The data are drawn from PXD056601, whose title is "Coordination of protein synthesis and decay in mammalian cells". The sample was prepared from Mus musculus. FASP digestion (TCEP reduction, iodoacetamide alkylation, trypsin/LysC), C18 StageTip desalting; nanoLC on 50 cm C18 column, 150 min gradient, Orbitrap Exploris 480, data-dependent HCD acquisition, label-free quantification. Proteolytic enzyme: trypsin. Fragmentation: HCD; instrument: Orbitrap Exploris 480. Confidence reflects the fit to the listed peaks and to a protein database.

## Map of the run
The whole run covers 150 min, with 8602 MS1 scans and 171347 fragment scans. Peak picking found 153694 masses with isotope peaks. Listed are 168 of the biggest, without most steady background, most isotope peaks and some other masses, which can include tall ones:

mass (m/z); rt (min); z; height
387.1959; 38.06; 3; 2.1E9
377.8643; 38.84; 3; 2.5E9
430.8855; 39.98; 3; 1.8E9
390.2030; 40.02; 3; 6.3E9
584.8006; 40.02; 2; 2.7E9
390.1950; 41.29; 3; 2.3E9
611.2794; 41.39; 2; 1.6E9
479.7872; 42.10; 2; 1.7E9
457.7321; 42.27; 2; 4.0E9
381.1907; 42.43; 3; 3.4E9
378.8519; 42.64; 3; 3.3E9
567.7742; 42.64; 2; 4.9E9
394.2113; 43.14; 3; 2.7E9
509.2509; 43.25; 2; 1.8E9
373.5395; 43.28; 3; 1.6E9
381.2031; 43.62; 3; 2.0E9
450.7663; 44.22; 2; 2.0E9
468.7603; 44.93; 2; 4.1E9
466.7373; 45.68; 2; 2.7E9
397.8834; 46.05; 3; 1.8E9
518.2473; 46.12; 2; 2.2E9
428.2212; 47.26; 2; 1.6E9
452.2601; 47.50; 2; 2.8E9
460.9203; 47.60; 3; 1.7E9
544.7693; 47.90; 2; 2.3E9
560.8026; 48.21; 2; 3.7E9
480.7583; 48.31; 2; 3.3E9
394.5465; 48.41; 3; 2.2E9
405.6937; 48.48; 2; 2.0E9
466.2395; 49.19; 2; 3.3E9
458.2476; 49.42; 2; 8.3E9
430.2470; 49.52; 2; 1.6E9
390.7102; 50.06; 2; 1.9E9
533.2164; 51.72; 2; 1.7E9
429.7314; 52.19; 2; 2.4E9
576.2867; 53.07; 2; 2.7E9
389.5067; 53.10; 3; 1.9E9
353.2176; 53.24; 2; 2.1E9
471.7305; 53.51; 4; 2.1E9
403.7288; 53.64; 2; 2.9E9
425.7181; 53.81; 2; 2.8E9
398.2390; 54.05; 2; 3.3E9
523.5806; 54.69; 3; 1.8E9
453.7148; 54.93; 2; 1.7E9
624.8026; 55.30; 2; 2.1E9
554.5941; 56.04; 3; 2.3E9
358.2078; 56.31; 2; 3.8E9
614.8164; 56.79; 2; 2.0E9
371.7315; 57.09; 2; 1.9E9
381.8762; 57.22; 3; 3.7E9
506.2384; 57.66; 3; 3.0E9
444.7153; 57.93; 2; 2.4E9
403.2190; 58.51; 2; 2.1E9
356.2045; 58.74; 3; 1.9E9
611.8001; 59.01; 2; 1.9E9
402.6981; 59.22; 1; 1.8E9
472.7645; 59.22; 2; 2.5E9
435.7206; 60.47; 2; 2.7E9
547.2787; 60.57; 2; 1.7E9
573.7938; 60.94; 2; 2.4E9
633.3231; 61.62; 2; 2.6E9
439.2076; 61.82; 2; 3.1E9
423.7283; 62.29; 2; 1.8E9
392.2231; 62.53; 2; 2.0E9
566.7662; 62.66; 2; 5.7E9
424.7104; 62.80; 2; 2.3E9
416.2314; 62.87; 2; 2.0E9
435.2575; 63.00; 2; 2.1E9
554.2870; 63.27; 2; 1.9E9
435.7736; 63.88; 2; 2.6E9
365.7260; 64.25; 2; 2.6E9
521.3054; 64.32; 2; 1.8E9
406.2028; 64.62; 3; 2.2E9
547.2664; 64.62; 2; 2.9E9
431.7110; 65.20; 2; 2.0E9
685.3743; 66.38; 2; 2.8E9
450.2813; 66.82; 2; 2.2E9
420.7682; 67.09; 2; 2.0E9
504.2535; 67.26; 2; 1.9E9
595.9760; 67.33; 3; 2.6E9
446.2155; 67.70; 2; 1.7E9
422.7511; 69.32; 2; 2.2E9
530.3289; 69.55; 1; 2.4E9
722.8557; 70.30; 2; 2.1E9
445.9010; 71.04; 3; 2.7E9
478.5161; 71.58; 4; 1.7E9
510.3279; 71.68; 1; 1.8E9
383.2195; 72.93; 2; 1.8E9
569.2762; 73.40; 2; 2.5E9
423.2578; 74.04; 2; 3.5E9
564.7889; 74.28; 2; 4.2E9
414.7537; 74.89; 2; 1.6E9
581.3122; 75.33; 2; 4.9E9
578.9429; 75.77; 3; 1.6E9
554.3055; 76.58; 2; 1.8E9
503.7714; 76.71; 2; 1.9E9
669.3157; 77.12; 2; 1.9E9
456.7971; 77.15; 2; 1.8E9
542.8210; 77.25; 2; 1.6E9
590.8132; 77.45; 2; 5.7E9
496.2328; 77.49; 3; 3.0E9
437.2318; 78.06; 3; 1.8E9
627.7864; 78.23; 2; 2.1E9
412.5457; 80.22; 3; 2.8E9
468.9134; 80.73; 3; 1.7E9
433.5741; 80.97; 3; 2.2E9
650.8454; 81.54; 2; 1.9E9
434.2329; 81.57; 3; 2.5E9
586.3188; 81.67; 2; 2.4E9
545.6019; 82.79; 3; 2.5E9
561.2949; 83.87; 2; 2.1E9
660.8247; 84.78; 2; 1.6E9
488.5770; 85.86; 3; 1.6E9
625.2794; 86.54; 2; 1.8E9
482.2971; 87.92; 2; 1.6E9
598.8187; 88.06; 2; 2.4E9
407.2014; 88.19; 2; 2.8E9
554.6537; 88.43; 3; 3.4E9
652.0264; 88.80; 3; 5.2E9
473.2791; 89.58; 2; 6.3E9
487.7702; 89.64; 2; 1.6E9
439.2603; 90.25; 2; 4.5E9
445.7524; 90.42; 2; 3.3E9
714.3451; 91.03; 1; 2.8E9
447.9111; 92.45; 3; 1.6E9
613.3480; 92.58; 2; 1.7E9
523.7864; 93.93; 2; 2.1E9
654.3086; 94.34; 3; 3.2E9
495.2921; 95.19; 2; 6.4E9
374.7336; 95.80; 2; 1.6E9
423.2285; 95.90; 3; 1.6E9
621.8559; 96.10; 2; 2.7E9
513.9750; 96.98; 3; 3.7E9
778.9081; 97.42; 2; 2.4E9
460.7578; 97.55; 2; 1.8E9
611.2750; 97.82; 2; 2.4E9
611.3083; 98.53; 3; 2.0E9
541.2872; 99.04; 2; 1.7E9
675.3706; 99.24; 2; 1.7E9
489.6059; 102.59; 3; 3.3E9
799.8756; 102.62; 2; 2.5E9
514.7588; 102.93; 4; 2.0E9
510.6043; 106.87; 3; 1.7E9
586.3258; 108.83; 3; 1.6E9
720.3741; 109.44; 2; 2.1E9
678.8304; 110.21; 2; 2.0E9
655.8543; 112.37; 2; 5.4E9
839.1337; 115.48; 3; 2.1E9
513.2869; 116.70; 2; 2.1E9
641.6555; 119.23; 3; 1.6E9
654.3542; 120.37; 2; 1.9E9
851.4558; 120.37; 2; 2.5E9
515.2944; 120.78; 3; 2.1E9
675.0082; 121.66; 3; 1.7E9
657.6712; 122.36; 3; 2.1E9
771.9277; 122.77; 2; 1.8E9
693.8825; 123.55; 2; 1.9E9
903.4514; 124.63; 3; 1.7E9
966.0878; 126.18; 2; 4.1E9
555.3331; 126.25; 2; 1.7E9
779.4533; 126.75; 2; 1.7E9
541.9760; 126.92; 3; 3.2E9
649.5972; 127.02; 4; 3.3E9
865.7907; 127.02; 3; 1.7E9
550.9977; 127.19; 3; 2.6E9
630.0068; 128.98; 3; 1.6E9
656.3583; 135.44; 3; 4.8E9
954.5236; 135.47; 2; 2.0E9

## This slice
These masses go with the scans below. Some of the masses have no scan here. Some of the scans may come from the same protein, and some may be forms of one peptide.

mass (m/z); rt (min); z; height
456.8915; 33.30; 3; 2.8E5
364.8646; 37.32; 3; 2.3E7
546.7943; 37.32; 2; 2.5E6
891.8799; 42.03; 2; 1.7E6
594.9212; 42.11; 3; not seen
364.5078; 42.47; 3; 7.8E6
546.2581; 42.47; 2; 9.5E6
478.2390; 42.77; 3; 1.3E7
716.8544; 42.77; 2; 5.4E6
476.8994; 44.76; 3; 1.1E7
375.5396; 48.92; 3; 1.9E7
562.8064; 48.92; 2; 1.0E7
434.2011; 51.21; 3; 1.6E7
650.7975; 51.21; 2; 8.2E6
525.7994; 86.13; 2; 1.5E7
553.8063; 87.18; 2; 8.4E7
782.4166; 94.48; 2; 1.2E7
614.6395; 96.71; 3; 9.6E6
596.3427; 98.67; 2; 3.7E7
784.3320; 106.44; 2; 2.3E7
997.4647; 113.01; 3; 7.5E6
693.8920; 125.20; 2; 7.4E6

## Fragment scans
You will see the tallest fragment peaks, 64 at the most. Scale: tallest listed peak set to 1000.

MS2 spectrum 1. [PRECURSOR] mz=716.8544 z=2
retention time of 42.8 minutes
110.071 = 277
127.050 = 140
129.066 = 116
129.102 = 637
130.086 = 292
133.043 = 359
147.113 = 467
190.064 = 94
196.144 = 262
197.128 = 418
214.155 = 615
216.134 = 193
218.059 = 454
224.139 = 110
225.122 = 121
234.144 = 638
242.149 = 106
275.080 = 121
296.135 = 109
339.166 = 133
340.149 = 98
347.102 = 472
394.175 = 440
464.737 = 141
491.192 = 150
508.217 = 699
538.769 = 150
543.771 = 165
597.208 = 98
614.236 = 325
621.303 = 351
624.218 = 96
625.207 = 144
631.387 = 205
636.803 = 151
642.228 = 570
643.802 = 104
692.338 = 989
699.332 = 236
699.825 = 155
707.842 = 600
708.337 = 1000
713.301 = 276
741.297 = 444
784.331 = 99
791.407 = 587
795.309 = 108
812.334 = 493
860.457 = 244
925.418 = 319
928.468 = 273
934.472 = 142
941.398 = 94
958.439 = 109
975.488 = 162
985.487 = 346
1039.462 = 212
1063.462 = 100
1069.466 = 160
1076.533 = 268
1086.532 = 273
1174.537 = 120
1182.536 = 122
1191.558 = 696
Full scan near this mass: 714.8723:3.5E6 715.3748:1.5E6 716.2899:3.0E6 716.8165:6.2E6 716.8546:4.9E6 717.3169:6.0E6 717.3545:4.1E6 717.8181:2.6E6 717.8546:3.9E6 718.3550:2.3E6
Best hit: QIDTDNDRQLSK
Estimated probability: 99%
Protein: Peptidyl-prolyl cis-trans isomerase FKBP7 (Fkbp7, O54998)
Explained peaks: precursor-17(2+) at 708.337 | y(10) at 1191.558 | y(2) at 234.144 | y(1)-18 at 129.102 | a(2) at 214.155 | precursor-18(2+) at 707.842 | y(1) at 147.113 | y(1)-17 at 130.086 | y(9) at 1076.533 | y(7) at 860.457 | y(5) at 631.387 | y(2)-18 at 216.134 | y(8) at 975.488 | y(9)(2+) at 538.769 | b(3)-18 at 339.166 | b(10)-17 at 1182.536 | b(2)-17 at 225.122 | y(10)-17 at 1174.537 | b(2)-18 at 224.139 | b(2) at 242.149 | b(11)(2+) at 643.802 | b(3)-17 at 340.149 | b(8)-17 at 941.398
Probable co-eluting peptide: C[Carbamidomethyl]GETGHVAINC[Carbamidomethyl]SK, charge 2, m/z 716.82; its peaks: b(2) at 218.059 | b(3) at 347.102 | y(3) at 394.175 | y(4) at 508.217 | y(5) at 621.303 | b(6) at 642.228 | y(6) at 692.338 | b(7) at 741.297 | y(7) at 791.407 | b(8) at 812.334 | b(9) at 925.418 | y(8) at 928.468 | y(9) at 985.487 | b(10) at 1039.462 | y(10) at 1086.532

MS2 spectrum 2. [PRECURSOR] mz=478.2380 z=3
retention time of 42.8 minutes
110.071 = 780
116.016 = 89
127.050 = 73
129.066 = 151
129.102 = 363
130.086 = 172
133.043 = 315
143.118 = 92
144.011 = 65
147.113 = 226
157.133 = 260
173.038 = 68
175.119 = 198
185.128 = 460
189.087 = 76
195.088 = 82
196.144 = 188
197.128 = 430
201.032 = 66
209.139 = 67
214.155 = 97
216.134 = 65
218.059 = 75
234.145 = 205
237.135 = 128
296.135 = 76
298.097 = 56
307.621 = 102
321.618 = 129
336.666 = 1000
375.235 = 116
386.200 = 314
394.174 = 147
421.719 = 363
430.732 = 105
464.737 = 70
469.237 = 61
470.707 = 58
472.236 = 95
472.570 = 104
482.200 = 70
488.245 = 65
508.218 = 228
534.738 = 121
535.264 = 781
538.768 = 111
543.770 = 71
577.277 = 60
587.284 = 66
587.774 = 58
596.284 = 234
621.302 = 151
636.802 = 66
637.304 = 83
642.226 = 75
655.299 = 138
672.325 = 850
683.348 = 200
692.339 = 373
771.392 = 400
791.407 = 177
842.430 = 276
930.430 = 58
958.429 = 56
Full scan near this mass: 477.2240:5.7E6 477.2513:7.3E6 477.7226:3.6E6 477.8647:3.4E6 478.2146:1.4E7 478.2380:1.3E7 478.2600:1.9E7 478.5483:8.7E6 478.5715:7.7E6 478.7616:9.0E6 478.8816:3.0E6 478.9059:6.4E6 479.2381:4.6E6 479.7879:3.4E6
Same neutral mass as scan 1, in a different charge state and at about the same time. Recurring here: that scan's y(1), y(2) and y(9)(2+).
Best hit: QIDTDNDRQLSK
Estimated probability: 90%
Protein: Peptidyl-prolyl cis-trans isomerase FKBP7 (Fkbp7, O54998)
Explained peaks: y(1)-18 at 129.102 | y(10)(2+) at 596.284 | y(1) at 147.113 | y(2) at 234.145 | y(1)-17 at 130.086 | b(9)-18(2+) at 534.738 | y(9)(2+) at 538.768 | y(7)(2+) at 430.732 | precursor-18(3+) M+1 at 472.570 | a(2) at 214.155 | precursor-18(3+) at 472.236 | y(2)-18 at 216.134 | y(8)(2+) at 488.245 | a(8) at 930.430 | y(10)-17(2+) at 587.774 | b(8)-18(2+) at 470.707 | b(8) at 958.429
Probable co-eluting peptide: C[Carbamidomethyl]GETGHVAINC[Carbamidomethyl]SK, charge 3, m/z 478.22; its peaks: b(2) at 218.059 | y(3) at 394.174 | y(4) at 508.218 | y(5) at 621.302 | b(6) at 642.226 | y(6) at 692.339 | y(7) at 791.407

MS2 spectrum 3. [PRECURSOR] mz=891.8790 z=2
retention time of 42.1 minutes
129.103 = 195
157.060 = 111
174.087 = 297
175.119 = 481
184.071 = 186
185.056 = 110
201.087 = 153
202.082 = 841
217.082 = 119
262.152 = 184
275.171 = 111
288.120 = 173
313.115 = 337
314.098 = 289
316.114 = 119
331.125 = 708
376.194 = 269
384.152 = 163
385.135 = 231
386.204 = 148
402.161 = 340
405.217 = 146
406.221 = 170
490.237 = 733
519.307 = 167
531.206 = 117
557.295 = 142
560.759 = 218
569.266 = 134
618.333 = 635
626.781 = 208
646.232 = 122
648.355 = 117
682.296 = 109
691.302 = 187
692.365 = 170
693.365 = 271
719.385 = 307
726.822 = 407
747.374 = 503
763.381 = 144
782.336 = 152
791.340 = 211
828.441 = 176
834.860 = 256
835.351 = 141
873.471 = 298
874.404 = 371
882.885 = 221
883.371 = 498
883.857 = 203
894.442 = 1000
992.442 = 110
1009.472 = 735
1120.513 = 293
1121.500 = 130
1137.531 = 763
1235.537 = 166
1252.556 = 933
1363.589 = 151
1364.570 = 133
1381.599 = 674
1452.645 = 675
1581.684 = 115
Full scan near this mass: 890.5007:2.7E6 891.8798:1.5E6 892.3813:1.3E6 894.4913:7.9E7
Best hit: NSEAEDQDFEKNNSR
Estimated probability: 99%
Protein: Elongin-A (Eloa, Q8CB77)
Explained peaks: y(7) at 894.442 | y(10) at 1252.556 | b(2) at 202.082 | y(9) at 1137.531 | y(8) at 1009.472 | y(4) at 490.237 | b(3) at 331.125 | y(12) at 1452.645 | y(11) at 1381.599 | y(5) at 618.333 | y(6) at 747.374 | precursor-17(2+) at 883.371 | y(1) at 175.119 | y(12)(2+) at 726.822 | b(4) at 402.161 | b(3)-18 at 313.115 | a(2) at 174.087 | y(9)-17 at 1120.513 | b(3)-17 at 314.098 | y(3) at 376.194 | y(14)(2+) at 834.860 | b(4)-17 at 385.135 | y(9)-17(2+) at 560.759 | y(13)(2+) at 791.340 | y(10)(2+) at 626.781 | y(11)(2+) at 691.302 | b(2)-18 at 184.071 | y(2) at 262.152 | internal SEA at 288.120 | y(10)-17 at 1235.537 | b(4)-18 at 384.152 | internal EA at 201.087 | y(13)-18(2+) at 782.336 | y(11)-18 at 1363.589 | y(9)(2+) at 569.266 | y(11)-17 at 1364.570 | b(6) at 646.232 | internal SE at 217.082 | internal AED at 316.114 | b(5) at 531.206 | y(13) at 1581.684 | b(2)-17 at 185.056 | y(8)-17 at 992.442 | y(11)-18(2+) at 682.296

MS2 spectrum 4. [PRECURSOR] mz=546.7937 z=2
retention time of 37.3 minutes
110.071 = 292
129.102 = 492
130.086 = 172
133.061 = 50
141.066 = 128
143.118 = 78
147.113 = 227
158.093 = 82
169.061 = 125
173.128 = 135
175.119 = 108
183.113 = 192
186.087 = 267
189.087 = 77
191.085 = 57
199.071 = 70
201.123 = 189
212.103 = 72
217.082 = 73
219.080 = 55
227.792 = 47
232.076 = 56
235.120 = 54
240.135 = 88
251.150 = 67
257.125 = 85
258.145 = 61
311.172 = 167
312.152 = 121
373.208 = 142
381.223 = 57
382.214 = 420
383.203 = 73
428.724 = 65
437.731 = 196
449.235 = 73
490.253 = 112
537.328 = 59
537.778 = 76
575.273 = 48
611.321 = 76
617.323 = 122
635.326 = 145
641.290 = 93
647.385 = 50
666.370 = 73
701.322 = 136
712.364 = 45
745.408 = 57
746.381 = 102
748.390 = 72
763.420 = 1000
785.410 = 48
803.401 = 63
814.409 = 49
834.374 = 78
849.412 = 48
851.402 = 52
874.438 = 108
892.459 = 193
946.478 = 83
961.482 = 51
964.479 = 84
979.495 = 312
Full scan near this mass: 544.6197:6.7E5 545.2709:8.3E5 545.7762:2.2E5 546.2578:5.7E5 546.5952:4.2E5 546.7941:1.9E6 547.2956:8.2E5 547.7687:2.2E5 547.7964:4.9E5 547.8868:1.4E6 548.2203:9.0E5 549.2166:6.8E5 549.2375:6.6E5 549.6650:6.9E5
Best hit: LSEPERPHK
Estimated probability: 99%
Protein: Elongin-A (Eloa, Q8CB77)
Explained peaks: y(6) at 763.420 | y(1)-18 at 129.102 | y(6)(2+) at 382.214 | y(8) at 979.495 | immonium H at 110.071 | y(1) at 147.113 | y(7)-18(2+) at 437.731 | y(7) at 892.459 | b(2)-18 at 183.113 | b(2) at 201.123 | y(1)-17 at 130.086 | y(6)-18(2+) at 373.208 | a(2) at 173.128 | b(3)-18 at 312.152 | y(8)(2+) at 490.253 | b(8) at 946.478 | internal SE-28 at 189.087 | y(5) at 666.370 | internal SE at 217.082 | internal PER at 383.203 | internal SE-18 at 199.071 | y(4) at 537.328 | y(3) at 381.223 | y(6)-18 at 745.408 | internal PH at 235.120 | y(8)-18 at 961.482 | b(6) at 712.364
Probable co-eluting peptide: ANAVDQSHLHDSSQK, charge 3, m/z 546.26; its peaks: b(2) at 186.087 | b(3) at 257.125 | y(4) at 449.235 | y(6) at 701.322 | y(7) at 814.409

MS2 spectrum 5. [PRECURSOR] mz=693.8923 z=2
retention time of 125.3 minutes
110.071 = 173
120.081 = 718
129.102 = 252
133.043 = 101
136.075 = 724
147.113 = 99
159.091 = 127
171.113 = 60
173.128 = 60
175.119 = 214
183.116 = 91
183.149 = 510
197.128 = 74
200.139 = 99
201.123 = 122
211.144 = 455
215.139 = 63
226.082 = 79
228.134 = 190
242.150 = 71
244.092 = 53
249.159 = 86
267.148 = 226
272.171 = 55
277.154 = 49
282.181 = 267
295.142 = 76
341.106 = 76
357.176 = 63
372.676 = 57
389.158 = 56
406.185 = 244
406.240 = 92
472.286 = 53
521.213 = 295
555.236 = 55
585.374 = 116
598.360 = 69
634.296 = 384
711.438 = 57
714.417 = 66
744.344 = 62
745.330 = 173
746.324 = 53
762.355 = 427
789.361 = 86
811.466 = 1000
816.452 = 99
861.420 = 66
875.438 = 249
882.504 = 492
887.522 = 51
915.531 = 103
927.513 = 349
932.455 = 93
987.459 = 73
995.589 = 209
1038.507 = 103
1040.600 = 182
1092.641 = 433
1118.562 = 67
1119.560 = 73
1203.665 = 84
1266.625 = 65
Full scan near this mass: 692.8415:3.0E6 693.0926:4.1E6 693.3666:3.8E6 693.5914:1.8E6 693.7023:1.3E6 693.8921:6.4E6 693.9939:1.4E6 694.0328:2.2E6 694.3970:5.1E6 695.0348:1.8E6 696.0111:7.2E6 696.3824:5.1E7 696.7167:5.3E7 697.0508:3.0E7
Best hit: FFPLAPELLSPR
Estimated probability: 99%
Protein: Methyltransferase HEMK2 (Hemk2, Q6SKR2)
Explained peaks: y(7) at 811.466 | immonium F at 120.081 | y(8) at 882.504 | y(10) at 1092.641 | internal PLA at 282.181 | a(2) at 267.148 | y(1) at 175.119 | y(9) at 995.589 | y(5) at 585.374 | y(7)(2+) at 406.240 | b(2) at 295.142 | y(6) at 714.417 | y(2) at 272.171 | y(4) at 472.286

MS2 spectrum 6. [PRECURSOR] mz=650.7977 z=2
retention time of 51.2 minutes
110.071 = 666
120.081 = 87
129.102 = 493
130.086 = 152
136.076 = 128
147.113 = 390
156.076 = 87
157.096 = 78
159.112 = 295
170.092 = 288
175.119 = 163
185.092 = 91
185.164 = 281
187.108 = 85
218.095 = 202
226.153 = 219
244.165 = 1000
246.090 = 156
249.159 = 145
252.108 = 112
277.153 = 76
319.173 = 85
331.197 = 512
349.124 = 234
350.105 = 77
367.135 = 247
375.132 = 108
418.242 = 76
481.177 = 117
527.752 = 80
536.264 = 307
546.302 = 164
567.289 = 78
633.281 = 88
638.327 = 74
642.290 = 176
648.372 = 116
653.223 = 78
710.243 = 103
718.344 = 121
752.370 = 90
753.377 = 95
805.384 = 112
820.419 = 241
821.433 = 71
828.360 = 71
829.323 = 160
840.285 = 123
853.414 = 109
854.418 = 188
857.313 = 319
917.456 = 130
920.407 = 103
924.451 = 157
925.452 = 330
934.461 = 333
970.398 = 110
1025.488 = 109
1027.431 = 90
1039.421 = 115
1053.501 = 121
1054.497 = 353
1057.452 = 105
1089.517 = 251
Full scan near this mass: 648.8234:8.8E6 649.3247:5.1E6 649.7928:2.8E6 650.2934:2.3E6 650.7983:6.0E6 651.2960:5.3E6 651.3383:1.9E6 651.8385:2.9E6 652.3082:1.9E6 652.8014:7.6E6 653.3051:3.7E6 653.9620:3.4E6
Best hit: NDHNGDGFISPK
Estimated probability: 99%
Protein: Peptidyl-prolyl cis-trans isomerase FKBP7 (Fkbp7, O54998)
Explained peaks: y(2) at 244.165 | immonium H at 110.071 | y(3) at 331.197 | y(1)-18 at 129.102 | y(1) at 147.113 | y(10)-17 at 1054.497 | y(9) at 934.461 | b(8) at 857.313 | y(10)(2+) at 536.264 | b(3) at 367.135 | y(8) at 820.419 | b(3)-18 at 349.124 | y(2)-18 at 226.153 | precursor-17(2+) at 642.290 | a(8) at 829.323 | y(1)-17 at 130.086 | b(8)-17 at 840.285 | y(10)-18 at 1053.501 | b(4) at 481.177 | y(6) at 648.372 | b(10)-18 at 1039.421 | internal HN at 252.108 | b(9) at 970.398 | b(7) at 710.243 | internal SP at 185.092 | immonium F at 120.081 | y(10)-17(2+) at 527.752 | internal SP-28 at 157.096 | b(6) at 653.223 | b(3)-17 at 350.105
Probable co-eluting peptide: SVSTPSEAGSQDSGDGAVGSR, charge 3, m/z 650.96; its peaks: y(1) at 175.119 | b(2) at 187.108 | y(3) at 319.173 | y(4) at 418.242 | y(6) at 546.302 | y(8) at 718.344 | y(9) at 805.384 | y(10) at 920.407

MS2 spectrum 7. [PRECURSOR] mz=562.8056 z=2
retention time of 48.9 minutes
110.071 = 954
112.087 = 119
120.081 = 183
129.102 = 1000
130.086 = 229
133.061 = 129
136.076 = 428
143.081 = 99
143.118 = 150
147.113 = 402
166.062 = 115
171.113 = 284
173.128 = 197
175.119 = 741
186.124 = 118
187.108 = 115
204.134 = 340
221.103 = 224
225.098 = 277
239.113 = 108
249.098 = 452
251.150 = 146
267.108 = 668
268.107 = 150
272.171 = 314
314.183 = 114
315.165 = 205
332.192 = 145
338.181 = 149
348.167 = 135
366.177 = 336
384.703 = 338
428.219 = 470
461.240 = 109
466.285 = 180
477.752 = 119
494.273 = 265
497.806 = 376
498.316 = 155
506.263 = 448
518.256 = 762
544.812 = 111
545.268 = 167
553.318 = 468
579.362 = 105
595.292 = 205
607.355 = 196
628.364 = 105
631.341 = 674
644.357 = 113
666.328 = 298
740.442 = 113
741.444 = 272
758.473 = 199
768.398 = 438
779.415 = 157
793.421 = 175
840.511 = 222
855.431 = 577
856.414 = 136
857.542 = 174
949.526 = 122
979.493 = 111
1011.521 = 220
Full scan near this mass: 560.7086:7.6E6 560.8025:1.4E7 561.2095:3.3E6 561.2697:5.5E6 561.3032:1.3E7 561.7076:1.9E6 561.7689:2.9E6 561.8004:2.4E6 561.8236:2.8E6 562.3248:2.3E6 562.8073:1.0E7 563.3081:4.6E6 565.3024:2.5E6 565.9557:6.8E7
Best hit: LGVSHLGEQGK
Estimated probability: 99%
Protein: Elongin-A (Eloa, Q8CB77)
Explained peaks: y(1)-18 at 129.102 | immonium H at 110.071 | y(5) at 518.256 | y(6) at 631.341 | y(8) at 855.431 | y(8)(2+) at 428.219 | y(10)(2+) at 506.263 | y(7) at 768.398 | y(1) at 147.113 | y(2) at 204.134 | y(7)(2+) at 384.703 | b(2) at 171.113 | internal SH at 225.098 | b(5) at 494.273 | y(1)-17 at 130.086 | y(10) at 1011.521 | y(3)-17 at 315.165 | b(6) at 607.355 | b(8) at 793.421 | a(2) at 143.118 | internal SHL at 338.181 | internal HL at 251.150 | y(3) at 332.192 | y(9)(2+) at 477.752 | y(2)-18 at 186.124 | y(2)-17 at 187.108 | y(3)-18 at 314.183 | a(6) at 579.362
Probable co-eluting peptide: KHQALQAEIAGHEPR, charge 3, m/z 562.30; its peaks: y(1) at 175.119 | y(2) at 272.171 | y(5) at 595.292 | y(6) at 666.328 | y(7) at 779.415 | y(9) at 979.493

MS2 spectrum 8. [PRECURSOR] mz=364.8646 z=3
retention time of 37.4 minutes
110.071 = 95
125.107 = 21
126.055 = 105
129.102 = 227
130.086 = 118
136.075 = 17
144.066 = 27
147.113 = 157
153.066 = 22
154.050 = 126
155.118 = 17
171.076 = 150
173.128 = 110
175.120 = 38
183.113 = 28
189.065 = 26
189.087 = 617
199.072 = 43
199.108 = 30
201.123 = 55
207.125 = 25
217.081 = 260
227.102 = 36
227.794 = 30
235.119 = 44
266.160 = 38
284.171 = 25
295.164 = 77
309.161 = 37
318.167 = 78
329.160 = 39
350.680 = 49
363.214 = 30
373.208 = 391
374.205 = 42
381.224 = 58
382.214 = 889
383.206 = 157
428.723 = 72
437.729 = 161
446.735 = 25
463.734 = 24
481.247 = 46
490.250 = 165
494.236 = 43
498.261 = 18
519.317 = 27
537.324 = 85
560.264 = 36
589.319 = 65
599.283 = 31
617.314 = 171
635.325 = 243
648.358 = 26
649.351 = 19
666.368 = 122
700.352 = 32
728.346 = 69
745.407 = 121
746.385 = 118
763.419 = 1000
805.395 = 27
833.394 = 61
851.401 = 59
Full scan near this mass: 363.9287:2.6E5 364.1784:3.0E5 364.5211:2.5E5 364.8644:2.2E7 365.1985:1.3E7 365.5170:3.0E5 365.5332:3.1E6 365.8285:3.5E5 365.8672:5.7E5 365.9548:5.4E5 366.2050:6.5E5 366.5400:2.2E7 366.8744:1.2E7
The same neutral mass as scan 4, in a different charge state and at about the same time. Shared peaks include scan 4's b(2), y(1), y(3), y(4), y(5), y(6), y(6)(2+) and y(8)(2+).
Best hit: LSEPERPHK
Estimated probability: 99%
Protein: Elongin-A (Eloa, Q8CB77)
Explained peaks: y(6) at 763.419 | y(6)(2+) at 382.214 | internal SE-28 at 189.087 | y(6)-18(2+) at 373.208 | internal SE at 217.081 | y(1)-18 at 129.102 | internal PERPH at 617.314 | y(8)(2+) at 490.250 | y(7)-18(2+) at 437.729 | y(1) at 147.113 | internal PER at 383.206 | y(5) at 666.368 | y(6)-18 at 745.407 | y(1)-17 at 130.086 | y(6)-17 at 746.385 | a(2) at 173.128 | immonium H at 110.071 | y(4) at 537.324 | y(3) at 381.224 | b(2) at 201.123 | y(8)-18(2+) at 481.247 | internal PH at 235.119 | internal SE-18 at 199.072 | y(2)-18 at 266.160 | internal EP at 227.102 | y(3)-18 at 363.214 | internal EP-28 at 199.108 | b(2)-18 at 183.113 | y(4)-18 at 519.317 | y(5)-18 at 648.358 | y(7)(2+) at 446.735 | internal PH-28 at 207.125 | y(2) at 284.171

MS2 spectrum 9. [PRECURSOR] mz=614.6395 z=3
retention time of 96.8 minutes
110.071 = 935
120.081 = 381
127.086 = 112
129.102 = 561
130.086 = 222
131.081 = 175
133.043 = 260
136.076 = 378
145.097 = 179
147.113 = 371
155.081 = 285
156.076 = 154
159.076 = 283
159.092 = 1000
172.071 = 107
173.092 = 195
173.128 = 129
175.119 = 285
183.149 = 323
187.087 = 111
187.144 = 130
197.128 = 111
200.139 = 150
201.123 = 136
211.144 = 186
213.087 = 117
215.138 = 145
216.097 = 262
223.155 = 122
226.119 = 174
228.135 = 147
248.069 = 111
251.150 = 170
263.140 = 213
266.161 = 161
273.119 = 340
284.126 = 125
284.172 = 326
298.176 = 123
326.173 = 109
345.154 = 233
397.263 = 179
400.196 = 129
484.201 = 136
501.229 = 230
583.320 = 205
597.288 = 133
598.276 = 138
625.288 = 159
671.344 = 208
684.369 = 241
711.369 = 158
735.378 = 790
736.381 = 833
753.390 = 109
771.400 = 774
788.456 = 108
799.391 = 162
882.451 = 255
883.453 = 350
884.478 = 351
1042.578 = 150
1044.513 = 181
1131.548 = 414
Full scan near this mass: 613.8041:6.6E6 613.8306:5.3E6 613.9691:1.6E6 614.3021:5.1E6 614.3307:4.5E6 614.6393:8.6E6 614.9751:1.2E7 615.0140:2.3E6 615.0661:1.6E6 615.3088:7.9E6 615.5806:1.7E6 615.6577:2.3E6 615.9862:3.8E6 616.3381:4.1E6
Best hit: TGNLDPLSC[Carbamidomethyl]ISTADLHK
Estimated probability: 99%
Protein: Mediator of RNA polymerase II transcription subunit 13 (Med13, Q5SWW4)
Explained peaks: immonium H at 110.071 | y(7) at 771.400 | y(1)-18 at 129.102 | y(10) at 1131.548 | y(1) at 147.113 | y(8) at 884.478 | b(3) at 273.119 | y(2) at 284.172 | b(2) at 159.076 | immonium C(cam) at 133.043 | y(6) at 684.369 | b(5) at 501.229 | y(1)-17 at 130.086 | y(12)(2+) at 671.344 | y(5) at 583.320 | y(9) at 1044.513 | a(2) at 131.081 | y(2)-18 at 266.161 | b(7) at 711.369 | b(5)-17 at 484.201 | internal PLS at 298.176 | internal LDP at 326.173 | y(7)-18 at 753.390

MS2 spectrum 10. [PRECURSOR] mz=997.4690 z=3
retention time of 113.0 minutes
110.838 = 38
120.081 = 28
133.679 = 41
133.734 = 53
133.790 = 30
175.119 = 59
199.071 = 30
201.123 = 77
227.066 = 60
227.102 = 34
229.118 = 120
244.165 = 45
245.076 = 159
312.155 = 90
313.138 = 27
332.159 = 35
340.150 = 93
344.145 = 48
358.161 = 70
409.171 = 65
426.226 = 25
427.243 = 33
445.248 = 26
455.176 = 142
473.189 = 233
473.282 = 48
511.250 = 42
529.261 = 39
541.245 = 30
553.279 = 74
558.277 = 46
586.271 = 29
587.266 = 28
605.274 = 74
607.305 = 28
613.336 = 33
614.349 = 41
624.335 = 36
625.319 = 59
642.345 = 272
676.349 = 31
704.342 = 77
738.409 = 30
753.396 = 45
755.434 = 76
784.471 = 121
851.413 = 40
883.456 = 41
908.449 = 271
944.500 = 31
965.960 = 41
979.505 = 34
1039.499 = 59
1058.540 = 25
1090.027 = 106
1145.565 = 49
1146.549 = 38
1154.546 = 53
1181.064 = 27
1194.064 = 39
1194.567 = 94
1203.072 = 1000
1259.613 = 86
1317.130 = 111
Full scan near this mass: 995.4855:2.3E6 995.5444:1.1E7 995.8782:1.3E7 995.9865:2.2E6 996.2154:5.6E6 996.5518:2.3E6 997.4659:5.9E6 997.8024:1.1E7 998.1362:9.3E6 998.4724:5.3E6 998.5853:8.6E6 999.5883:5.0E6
Best hit: EDIDLPETFDAREQWSNC[Carbamidomethyl]PTIGQIR
Estimated probability: 99%
Protein: Cathepsin B (Ctsb, P10605)
Explained peaks: y(20)(2+) at 1203.072 | y(15)(2+) at 908.449 | b(4) at 473.189 | b(2) at 245.076 | b(4)-18 at 455.176 | y(7) at 784.471 | internal DI at 229.118 | y(22)(2+) at 1317.130 | y(18)(2+) at 1090.027 | y(20)-17(2+) at 1194.567 | b(3)-18 at 340.150 | y(21)(2+) at 1259.613 | internal DI-28 at 201.123 | b(3) at 358.161 | b(2)-18 at 227.066 | y(1) at 175.119 | y(17)(2+) at 1039.499 | y(19)(2+) at 1154.546 | y(10) at 1145.565 | y(4) at 473.282 | internal DID at 344.145 | a(5) at 558.277 | y(16)(2+) at 965.960 | y(20)-18(2+) at 1194.064 | internal PE at 227.102 | y(8) at 944.500 | b(5) at 586.271 | immonium F at 120.081 | y(9) at 1058.540

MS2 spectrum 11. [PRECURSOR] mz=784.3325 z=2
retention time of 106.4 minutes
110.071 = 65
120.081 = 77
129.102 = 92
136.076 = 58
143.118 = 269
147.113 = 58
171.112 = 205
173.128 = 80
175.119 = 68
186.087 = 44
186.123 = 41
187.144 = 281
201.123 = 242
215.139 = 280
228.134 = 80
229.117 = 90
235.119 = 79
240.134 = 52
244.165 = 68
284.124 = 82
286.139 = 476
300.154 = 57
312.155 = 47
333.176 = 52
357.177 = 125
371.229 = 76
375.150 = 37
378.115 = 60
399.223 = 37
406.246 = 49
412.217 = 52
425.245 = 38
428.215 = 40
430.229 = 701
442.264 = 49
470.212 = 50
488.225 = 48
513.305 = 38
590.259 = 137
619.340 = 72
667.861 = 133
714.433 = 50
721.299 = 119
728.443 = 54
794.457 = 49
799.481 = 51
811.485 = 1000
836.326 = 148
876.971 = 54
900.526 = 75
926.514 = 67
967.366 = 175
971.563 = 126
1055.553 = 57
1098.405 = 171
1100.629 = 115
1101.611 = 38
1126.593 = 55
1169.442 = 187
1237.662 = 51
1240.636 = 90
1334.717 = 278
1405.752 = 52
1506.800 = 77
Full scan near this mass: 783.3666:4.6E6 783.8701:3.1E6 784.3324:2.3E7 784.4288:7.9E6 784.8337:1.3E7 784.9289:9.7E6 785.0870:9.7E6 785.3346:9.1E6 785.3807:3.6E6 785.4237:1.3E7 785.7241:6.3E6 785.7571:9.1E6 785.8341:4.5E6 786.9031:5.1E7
Best hit: GLDIAMMDMC[Carbamidomethyl]PGEK
Estimated probability: 99%
Protein: Peptidyl-prolyl cis-trans isomerase FKBP7 (Fkbp7, O54998)
Explained peaks: y(4) at 430.229 | b(3) at 286.139 | a(2) at 143.118 | b(2) at 171.112 | y(10) at 1169.442 | y(8) at 967.366 | y(9) at 1098.405 | y(7) at 836.326 | y(5) at 590.259 | y(6) at 721.299 | y(1)-18 at 129.102 | internal PGE at 284.124 | a(4) at 371.229 | internal MMD at 378.115 | y(1) at 147.113 | internal DIA at 300.154 | y(3) at 333.176 | y(4)-18 at 412.217 | b(4) at 399.223
Probable co-eluting peptide: TLINAEDPPMIVVR, charge 2, m/z 784.43; its peaks: y(1) at 175.119 | b(2) at 215.139 | b(4) at 442.264 | b(5) at 513.305 | y(6) at 714.433 | y(7) at 811.485 | y(8) at 926.514 | y(9) at 1055.553 | y(10) at 1126.593 | y(11) at 1240.636

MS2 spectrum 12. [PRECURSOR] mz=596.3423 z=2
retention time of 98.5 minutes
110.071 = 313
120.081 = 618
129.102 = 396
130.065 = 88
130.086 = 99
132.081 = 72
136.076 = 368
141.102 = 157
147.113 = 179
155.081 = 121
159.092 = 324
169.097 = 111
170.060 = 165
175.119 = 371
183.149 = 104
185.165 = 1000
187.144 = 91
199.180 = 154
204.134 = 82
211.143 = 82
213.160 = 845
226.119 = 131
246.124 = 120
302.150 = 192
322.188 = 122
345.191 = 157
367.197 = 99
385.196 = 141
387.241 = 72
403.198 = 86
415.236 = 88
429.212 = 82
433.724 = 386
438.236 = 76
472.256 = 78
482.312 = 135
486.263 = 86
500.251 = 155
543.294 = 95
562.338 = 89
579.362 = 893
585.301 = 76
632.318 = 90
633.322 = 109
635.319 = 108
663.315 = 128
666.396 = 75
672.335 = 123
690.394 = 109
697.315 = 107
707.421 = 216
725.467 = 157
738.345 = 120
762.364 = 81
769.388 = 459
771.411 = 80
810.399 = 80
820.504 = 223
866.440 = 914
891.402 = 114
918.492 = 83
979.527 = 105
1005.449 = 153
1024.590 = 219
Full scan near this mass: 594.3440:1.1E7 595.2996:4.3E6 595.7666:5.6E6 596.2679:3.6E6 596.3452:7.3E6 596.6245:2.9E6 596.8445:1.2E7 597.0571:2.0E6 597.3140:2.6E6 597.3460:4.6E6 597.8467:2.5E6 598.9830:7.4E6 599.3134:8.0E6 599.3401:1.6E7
Best hit: VIIPPSFAYGK
Estimated probability: 99%
Protein: Peptidyl-prolyl cis-trans isomerase FKBP7 (Fkbp7, O54998)
Explained peaks: a(2) at 185.165 | y(8) at 866.440 | b(2) at 213.160 | immonium F at 120.081 | y(7) at 769.388 | y(1)-18 at 129.102 | y(8)(2+) at 433.724 | immonium Y at 136.076 | y(1) at 147.113 | internal PPSFA at 500.251 | y(7)(2+) at 385.196 | internal PPSFAY at 663.315 | y(6) at 672.335 | y(9) at 979.527 | internal IP-28 at 183.149 | y(3) at 367.197 | y(1)-17 at 130.086 | internal PSFA at 403.198 | internal IP at 211.143 | y(2) at 204.134 | internal PPSF at 429.212 | y(5) at 585.301 | y(4) at 438.236

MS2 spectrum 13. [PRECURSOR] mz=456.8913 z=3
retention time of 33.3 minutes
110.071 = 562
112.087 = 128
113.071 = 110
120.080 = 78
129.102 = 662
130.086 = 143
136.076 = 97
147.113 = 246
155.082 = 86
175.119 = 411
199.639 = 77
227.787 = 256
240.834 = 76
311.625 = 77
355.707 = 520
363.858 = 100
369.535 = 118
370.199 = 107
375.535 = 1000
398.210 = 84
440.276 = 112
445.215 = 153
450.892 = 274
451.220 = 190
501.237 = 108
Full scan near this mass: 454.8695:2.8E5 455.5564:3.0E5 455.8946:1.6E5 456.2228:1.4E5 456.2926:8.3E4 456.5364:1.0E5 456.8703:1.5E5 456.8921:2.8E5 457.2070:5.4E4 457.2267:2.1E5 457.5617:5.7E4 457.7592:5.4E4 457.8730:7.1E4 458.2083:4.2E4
Best hit: unassigned

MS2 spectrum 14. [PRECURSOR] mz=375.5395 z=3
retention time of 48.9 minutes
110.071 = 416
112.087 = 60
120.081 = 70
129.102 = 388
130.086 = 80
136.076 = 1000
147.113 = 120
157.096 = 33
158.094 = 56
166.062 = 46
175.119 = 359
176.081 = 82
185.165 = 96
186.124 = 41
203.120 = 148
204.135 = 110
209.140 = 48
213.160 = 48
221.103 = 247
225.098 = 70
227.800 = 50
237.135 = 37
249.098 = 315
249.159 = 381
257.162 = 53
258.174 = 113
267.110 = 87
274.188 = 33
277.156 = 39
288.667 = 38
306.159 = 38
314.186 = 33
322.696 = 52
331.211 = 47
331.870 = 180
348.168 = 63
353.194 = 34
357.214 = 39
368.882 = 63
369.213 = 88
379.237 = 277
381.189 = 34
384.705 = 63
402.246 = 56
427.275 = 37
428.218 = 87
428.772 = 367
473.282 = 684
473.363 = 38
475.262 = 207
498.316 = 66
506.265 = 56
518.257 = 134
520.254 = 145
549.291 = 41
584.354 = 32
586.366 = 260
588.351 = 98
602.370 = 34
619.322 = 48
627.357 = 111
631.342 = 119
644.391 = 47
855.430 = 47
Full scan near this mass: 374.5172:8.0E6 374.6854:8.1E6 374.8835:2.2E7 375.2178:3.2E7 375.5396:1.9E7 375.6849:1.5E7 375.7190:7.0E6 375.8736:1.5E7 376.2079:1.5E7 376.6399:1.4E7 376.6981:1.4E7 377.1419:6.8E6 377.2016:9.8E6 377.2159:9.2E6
The same neutral mass as scan 7, at another charge and at about the same time. The peaks in common include that scan's y(1), y(2), y(5), y(6), y(7)(2+), y(8), y(8)(2+) and y(10)(2+).
Best hit: LGVSHLGEQGK
Estimated probability: 99%
Protein: Elongin-A (Eloa, Q8CB77)
Explained peaks: immonium H at 110.071 | y(1)-18 at 129.102 | y(5) at 518.257 | y(1) at 147.113 | y(6) at 631.342 | y(2) at 204.135 | y(8)(2+) at 428.218 | y(1)-17 at 130.086 | y(7)(2+) at 384.705 | y(10)(2+) at 506.265 | y(8) at 855.430 | y(2)-18 at 186.124 | b(4) at 357.214

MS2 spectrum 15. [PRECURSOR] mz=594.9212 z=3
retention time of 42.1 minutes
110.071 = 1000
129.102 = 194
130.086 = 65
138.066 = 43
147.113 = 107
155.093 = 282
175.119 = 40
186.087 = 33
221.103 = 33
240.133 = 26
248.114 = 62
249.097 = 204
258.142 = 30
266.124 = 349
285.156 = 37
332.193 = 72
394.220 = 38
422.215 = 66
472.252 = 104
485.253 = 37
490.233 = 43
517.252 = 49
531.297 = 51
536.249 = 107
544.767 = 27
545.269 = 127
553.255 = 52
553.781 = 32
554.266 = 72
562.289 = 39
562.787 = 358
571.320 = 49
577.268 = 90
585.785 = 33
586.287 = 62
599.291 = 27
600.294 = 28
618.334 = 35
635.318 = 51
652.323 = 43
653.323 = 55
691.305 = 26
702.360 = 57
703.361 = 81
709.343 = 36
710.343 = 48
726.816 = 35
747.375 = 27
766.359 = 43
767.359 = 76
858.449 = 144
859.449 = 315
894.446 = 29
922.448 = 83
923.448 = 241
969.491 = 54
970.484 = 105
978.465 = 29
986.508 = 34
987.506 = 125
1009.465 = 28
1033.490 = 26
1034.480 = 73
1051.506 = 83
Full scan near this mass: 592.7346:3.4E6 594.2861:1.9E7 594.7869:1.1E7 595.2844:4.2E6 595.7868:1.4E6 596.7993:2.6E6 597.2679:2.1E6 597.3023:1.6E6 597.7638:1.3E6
The same neutral mass as scan 3, at another charge and at about the same time. Shared peaks include scan 3's y(1), y(4), y(5), y(6), y(7), y(8), y(11)(2+) and y(12)(2+).
Best hit: NSEAEDQDFEKNNSR
Estimated probability: 90%
Protein: Elongin-A (Eloa, Q8CB77)
Explained peaks: y(4) at 490.233 | y(1) at 175.119 | y(5) at 618.334 | y(12)(2+) at 726.816 | y(7) at 894.446 | y(8) at 1009.465 | y(6) at 747.375 | y(11)(2+) at 691.305

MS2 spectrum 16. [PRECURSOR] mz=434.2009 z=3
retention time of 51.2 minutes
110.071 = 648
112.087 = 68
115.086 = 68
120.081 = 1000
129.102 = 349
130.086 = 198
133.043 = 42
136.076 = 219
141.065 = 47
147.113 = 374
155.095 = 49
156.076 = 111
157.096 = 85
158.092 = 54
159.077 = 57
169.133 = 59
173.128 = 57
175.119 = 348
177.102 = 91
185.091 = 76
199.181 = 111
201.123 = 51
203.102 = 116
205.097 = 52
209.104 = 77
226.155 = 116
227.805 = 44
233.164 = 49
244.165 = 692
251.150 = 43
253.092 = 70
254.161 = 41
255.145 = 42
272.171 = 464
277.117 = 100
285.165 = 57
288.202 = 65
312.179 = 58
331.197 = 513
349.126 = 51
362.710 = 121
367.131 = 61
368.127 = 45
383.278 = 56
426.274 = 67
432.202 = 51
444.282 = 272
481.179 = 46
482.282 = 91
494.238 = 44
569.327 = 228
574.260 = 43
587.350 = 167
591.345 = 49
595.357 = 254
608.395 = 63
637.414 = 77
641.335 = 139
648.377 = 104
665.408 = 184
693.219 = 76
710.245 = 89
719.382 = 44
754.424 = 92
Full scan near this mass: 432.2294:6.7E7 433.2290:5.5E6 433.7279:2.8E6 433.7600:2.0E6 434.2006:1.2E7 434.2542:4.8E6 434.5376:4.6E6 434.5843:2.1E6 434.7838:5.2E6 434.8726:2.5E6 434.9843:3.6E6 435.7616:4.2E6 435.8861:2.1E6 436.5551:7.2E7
Same neutral mass as scan 6, in a different charge state and at about the same time. Recurring here: that scan's b(3), b(4), b(7), y(1), y(2), y(3) and y(6).
Best hit: NDHNGDGFISPK
Estimated probability: 99%
Protein: Peptidyl-prolyl cis-trans isomerase FKBP7 (Fkbp7, O54998)
Explained peaks: immonium F at 120.081 | y(2) at 244.165 | immonium H at 110.071 | y(3) at 331.197 | y(1) at 147.113 | y(1)-18 at 129.102 | y(4) at 444.282 | y(1)-17 at 130.086 | y(2)-18 at 226.155 | y(6) at 648.377 | internal GF-28 at 177.102 | b(7) at 710.245 | y(3)-18(2+) at 157.096 | b(7)-17 at 693.219 | internal SP at 185.091 | internal DH at 253.092 | y(4)-18 at 426.274 | b(3) at 367.131 | internal IS-28 at 173.128 | internal GF at 205.097 | internal IS at 201.123 | b(3)-18 at 349.126 | y(5) at 591.345 | b(4) at 481.179

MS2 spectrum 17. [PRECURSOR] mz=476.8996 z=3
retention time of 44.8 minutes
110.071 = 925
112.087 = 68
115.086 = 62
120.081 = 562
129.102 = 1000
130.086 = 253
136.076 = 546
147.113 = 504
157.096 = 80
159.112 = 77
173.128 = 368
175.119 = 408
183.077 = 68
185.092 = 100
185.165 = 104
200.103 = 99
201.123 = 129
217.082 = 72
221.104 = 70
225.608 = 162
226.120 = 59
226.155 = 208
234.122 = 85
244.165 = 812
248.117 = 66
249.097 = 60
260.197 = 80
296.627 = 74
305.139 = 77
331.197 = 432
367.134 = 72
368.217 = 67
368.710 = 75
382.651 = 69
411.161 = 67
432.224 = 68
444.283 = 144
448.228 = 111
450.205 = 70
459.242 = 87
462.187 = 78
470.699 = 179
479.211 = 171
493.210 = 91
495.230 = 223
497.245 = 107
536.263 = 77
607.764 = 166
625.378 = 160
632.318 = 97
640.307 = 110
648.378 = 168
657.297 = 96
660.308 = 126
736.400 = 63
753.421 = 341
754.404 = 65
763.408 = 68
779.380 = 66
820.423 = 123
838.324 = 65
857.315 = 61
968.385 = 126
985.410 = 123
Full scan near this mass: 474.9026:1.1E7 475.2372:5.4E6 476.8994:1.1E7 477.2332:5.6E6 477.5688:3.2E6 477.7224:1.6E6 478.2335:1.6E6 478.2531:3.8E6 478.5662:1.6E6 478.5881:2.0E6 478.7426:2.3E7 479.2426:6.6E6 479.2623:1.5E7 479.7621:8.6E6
Compared with scan 16, the neutral mass is about 128.10 Da heavier. The peaks in common include that scan's y(1), y(2), y(3), y(4) and y(6). Moved by the same mass: that scan's b(3) to 495.230 (b(4) here).
Best hit: KNDHNGDGFISPK
Estimated probability: 99%
Protein: Peptidyl-prolyl cis-trans isomerase FKBP7 (Fkbp7, O54998)
Explained peaks: y(1)-18 at 129.102 | immonium H at 110.071 | y(2) at 244.165 | immonium F at 120.081 | y(1) at 147.113 | y(3) at 331.197 | internal IS-28 at 173.128 | y(1)-17 at 130.086 | b(4) at 495.230 | y(2)-18 at 226.155 | y(6) at 648.378 | y(4) at 444.283 | internal IS at 201.123 | b(9)-17 at 968.385 | y(8) at 820.423 | b(9) at 985.410 | internal SP at 185.092 | b(9)(2+) at 493.210 | y(3)-18(2+) at 157.096 | y(10)(2+) at 536.263 | b(5)(2+) at 305.139 | b(5)-17(2+) at 296.627 | internal NDH at 367.134 | b(7)-17(2+) at 382.651 | y(7) at 763.408 | b(8)-17(2+) at 411.161 | b(4)(2+) at 248.117 | b(2)-17 at 226.120

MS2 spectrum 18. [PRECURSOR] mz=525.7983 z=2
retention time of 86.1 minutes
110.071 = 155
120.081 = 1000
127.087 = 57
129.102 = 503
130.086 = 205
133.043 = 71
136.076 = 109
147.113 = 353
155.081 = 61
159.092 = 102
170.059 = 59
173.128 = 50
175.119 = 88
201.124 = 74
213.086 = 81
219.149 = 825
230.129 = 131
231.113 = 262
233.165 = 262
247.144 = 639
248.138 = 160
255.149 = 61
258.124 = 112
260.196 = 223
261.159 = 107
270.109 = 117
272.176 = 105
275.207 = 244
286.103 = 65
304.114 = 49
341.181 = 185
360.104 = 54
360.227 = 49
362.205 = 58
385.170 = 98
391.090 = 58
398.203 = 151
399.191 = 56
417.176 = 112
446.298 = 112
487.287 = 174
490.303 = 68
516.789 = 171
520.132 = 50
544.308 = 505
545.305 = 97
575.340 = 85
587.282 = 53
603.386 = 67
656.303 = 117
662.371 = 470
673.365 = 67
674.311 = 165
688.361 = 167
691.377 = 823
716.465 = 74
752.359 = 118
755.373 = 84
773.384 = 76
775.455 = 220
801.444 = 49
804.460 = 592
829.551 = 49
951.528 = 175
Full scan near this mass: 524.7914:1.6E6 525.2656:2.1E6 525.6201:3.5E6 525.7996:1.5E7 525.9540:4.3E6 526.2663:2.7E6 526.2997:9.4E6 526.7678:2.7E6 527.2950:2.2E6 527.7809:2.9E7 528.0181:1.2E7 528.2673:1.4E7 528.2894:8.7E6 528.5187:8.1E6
Best hit: QFLSESVLK
Estimated probability: 90%
Protein: Transcription elongation factor, mitochondrial (Tefm, Q5SSK3)
Explained peaks: immonium F at 120.081 | y(1)-18 at 129.102 | y(6) at 662.371 | y(1) at 147.113 | y(2) at 260.196 | y(7) at 775.455 | y(1)-17 at 130.086 | precursor-18(2+) at 516.789 | b(6)-18 at 674.311 | a(2) at 248.138 | b(2)-18 at 258.124 | y(4) at 446.298 | y(5) at 575.340 | b(7)-18 at 773.384 | internal SES-18 at 286.103 | b(5)-18 at 587.282 | internal SES at 304.114

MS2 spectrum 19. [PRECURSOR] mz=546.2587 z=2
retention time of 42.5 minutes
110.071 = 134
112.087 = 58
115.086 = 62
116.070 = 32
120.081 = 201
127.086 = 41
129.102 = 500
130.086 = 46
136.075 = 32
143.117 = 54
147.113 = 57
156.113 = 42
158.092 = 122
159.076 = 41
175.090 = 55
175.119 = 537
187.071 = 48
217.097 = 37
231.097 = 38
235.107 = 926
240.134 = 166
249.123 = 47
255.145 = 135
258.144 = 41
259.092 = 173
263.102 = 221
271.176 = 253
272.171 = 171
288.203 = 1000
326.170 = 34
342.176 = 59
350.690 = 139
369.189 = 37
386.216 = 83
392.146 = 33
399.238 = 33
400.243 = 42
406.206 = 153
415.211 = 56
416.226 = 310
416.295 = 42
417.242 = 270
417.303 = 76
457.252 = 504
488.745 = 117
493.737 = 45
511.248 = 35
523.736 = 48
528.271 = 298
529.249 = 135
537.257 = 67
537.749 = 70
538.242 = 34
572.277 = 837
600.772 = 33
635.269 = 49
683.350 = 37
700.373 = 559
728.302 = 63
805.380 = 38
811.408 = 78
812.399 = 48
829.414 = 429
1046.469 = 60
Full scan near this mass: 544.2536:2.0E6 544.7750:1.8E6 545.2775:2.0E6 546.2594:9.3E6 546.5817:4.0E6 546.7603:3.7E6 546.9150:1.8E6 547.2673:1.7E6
Best hit: DFEKDANPR
Estimated probability: 99%
Protein: Peptidyl-prolyl cis-trans isomerase FKBP7 (Fkbp7, O54998)
Explained peaks: a(2) at 235.107 | y(5) at 572.277 | y(6) at 700.373 | y(1) at 175.119 | y(4) at 457.252 | y(7) at 829.414 | b(2) at 263.102 | immonium F at 120.081 | y(2) at 272.171 | internal EK-18 at 240.134 | y(7)-18(2+) at 406.206 | y(6)(2+) at 350.690 | y(2)-17 at 255.145 | y(1)-17 at 158.092 | y(8)(2+) at 488.745 | y(3) at 386.216 | y(7)-18 at 811.408 | precursor-17(2+) at 537.749 | precursor-18(2+) at 537.257 | y(6)-17(2+) at 342.176 | immonium R-17 at 112.087 | y(7)(2+) at 415.211 | b(5) at 635.269 | internal DA at 187.071 | internal DA-28 at 159.076 | internal EK at 258.144 | y(3)-17 at 369.189 | y(6)-17 at 683.350 | b(3) at 392.146

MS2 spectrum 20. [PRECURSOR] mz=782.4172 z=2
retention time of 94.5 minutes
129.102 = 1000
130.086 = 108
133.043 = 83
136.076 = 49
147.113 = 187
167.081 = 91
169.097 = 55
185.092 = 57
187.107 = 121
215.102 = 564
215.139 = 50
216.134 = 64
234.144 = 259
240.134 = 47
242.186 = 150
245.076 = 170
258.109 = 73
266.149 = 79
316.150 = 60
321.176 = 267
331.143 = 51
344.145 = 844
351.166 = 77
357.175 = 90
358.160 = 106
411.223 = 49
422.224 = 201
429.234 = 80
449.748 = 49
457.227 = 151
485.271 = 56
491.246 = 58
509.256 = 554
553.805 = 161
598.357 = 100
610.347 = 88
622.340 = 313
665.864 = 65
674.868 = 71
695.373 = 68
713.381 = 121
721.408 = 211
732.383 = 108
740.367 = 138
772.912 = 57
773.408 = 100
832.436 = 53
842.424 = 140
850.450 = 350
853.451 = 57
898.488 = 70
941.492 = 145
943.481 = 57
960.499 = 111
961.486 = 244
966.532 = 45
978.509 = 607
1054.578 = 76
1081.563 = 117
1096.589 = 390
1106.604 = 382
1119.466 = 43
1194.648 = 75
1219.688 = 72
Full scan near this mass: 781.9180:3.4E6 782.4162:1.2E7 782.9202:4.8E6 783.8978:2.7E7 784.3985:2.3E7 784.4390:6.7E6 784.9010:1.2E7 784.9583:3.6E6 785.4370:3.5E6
Best hit: [Acetyl]-AAPSVPTPLYGHVGR
Estimated probability: 90%
Protein: Methyltransferase HEMK2 (Hemk2, Q6SKR2)
Explained peaks: precursor-18(2+) at 773.408 | b(2)-18 at 167.081 | b(4)-18 at 351.166 | y(8) at 898.488 | b(2) at 185.092 | immonium Y at 136.076 | y(8)(2+) at 449.748
Probable co-eluting peptide: ELKIDIIPNPQER, charge 2, m/z 782.94; its peaks: y(6) at 740.367 | y(7) at 853.451 | y(8) at 966.532 | y(9) at 1081.563 | y(10) at 1194.648

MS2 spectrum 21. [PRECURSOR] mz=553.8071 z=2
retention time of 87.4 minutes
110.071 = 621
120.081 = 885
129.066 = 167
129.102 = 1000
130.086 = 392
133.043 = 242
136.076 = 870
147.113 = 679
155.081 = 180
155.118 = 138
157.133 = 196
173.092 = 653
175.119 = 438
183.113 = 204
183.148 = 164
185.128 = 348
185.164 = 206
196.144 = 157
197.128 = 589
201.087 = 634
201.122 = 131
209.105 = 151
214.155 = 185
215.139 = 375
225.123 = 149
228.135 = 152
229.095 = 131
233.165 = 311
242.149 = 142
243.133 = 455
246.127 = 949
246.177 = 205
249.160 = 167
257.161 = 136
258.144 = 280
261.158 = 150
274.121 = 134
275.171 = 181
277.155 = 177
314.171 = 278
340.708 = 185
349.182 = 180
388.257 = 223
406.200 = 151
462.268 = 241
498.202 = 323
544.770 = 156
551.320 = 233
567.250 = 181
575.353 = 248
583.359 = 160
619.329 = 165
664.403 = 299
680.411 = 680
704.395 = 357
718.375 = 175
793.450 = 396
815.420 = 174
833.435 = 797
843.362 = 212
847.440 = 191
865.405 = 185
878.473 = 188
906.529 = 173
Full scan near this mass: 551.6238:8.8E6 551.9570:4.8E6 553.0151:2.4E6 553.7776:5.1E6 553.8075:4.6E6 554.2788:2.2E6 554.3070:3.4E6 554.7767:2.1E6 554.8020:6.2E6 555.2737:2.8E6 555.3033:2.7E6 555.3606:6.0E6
Best hit: AEIELYLQK
Estimated probability: 99%
Protein: Peptidyl-prolyl cis-trans isomerase FKBP7 (Fkbp7, O54998)
Explained peaks: y(1)-18 at 129.102 | immonium Y at 136.076 | y(1) at 147.113 | a(2) at 173.092 | b(2) at 201.087 | y(6) at 793.450 | y(1)-17 at 130.086 | y(5) at 664.403 | y(2)-17 at 258.144 | b(3) at 314.171 | y(4) at 551.320 | y(3) at 388.257 | y(2) at 275.171 | y(7) at 906.529 | internal ELY at 406.200 | y(2)-18 at 257.161

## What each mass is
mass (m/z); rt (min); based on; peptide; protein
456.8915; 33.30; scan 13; unlabelled; -
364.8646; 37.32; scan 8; LSEPERPHK; Eloa
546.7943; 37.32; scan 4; LSEPERPHK; Eloa
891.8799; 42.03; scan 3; NSEAEDQDFEKNNSR; Eloa
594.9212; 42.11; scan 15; NSEAEDQDFEKNNSR; Eloa
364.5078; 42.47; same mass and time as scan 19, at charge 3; DFEKDANPR; Fkbp7
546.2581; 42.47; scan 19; DFEKDANPR; Fkbp7
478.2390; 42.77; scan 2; QIDTDNDRQLSK; Fkbp7
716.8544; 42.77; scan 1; QIDTDNDRQLSK; Fkbp7
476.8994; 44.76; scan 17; KNDHNGDGFISPK; Fkbp7
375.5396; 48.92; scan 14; LGVSHLGEQGK; Eloa
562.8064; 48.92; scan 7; LGVSHLGEQGK; Eloa
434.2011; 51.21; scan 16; NDHNGDGFISPK; Fkbp7
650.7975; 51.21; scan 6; NDHNGDGFISPK; Fkbp7
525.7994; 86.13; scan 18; QFLSESVLK; Tefm
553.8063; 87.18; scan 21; AEIELYLQK; Fkbp7
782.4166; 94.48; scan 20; [Acetyl]-AAPSVPTPLYGHVGR; Hemk2
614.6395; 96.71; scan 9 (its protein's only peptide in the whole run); TGNLDPLSC[Carbamidomethyl]ISTADLHK; Med13 (rests on one peptide)
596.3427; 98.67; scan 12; VIIPPSFAYGK; Fkbp7
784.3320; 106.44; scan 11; GLDIAMMDMC[Carbamidomethyl]PGEK; Fkbp7
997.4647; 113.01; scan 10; EDIDLPETFDAREQWSNC[Carbamidomethyl]PTIGQIR; Ctsb
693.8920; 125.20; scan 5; FFPLAPELLSPR; Hemk2

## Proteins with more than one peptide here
- Scans 1, 2, 6, 11, 12, 16, 17, 19 and 21: 7 peptides of Peptidyl-prolyl cis-trans isomerase FKBP7 (Fkbp7, O54998). These scans cover residues 91-104, 107-117, 152-181 and 196-208 of its 218 residues.
- Scans 3, 4, 7, 8, 14 and 15: 3 peptides of Elongin-A (Eloa, Q8CB77). These scans cover residues 81-95, 136-144 and 221-231 of its 773 residues.
- Scans 5 and 20: 2 peptides of Methyltransferase HEMK2 (Hemk2, Q6SKR2). These scans cover residues 2-16 and 155-166 of its 214 residues.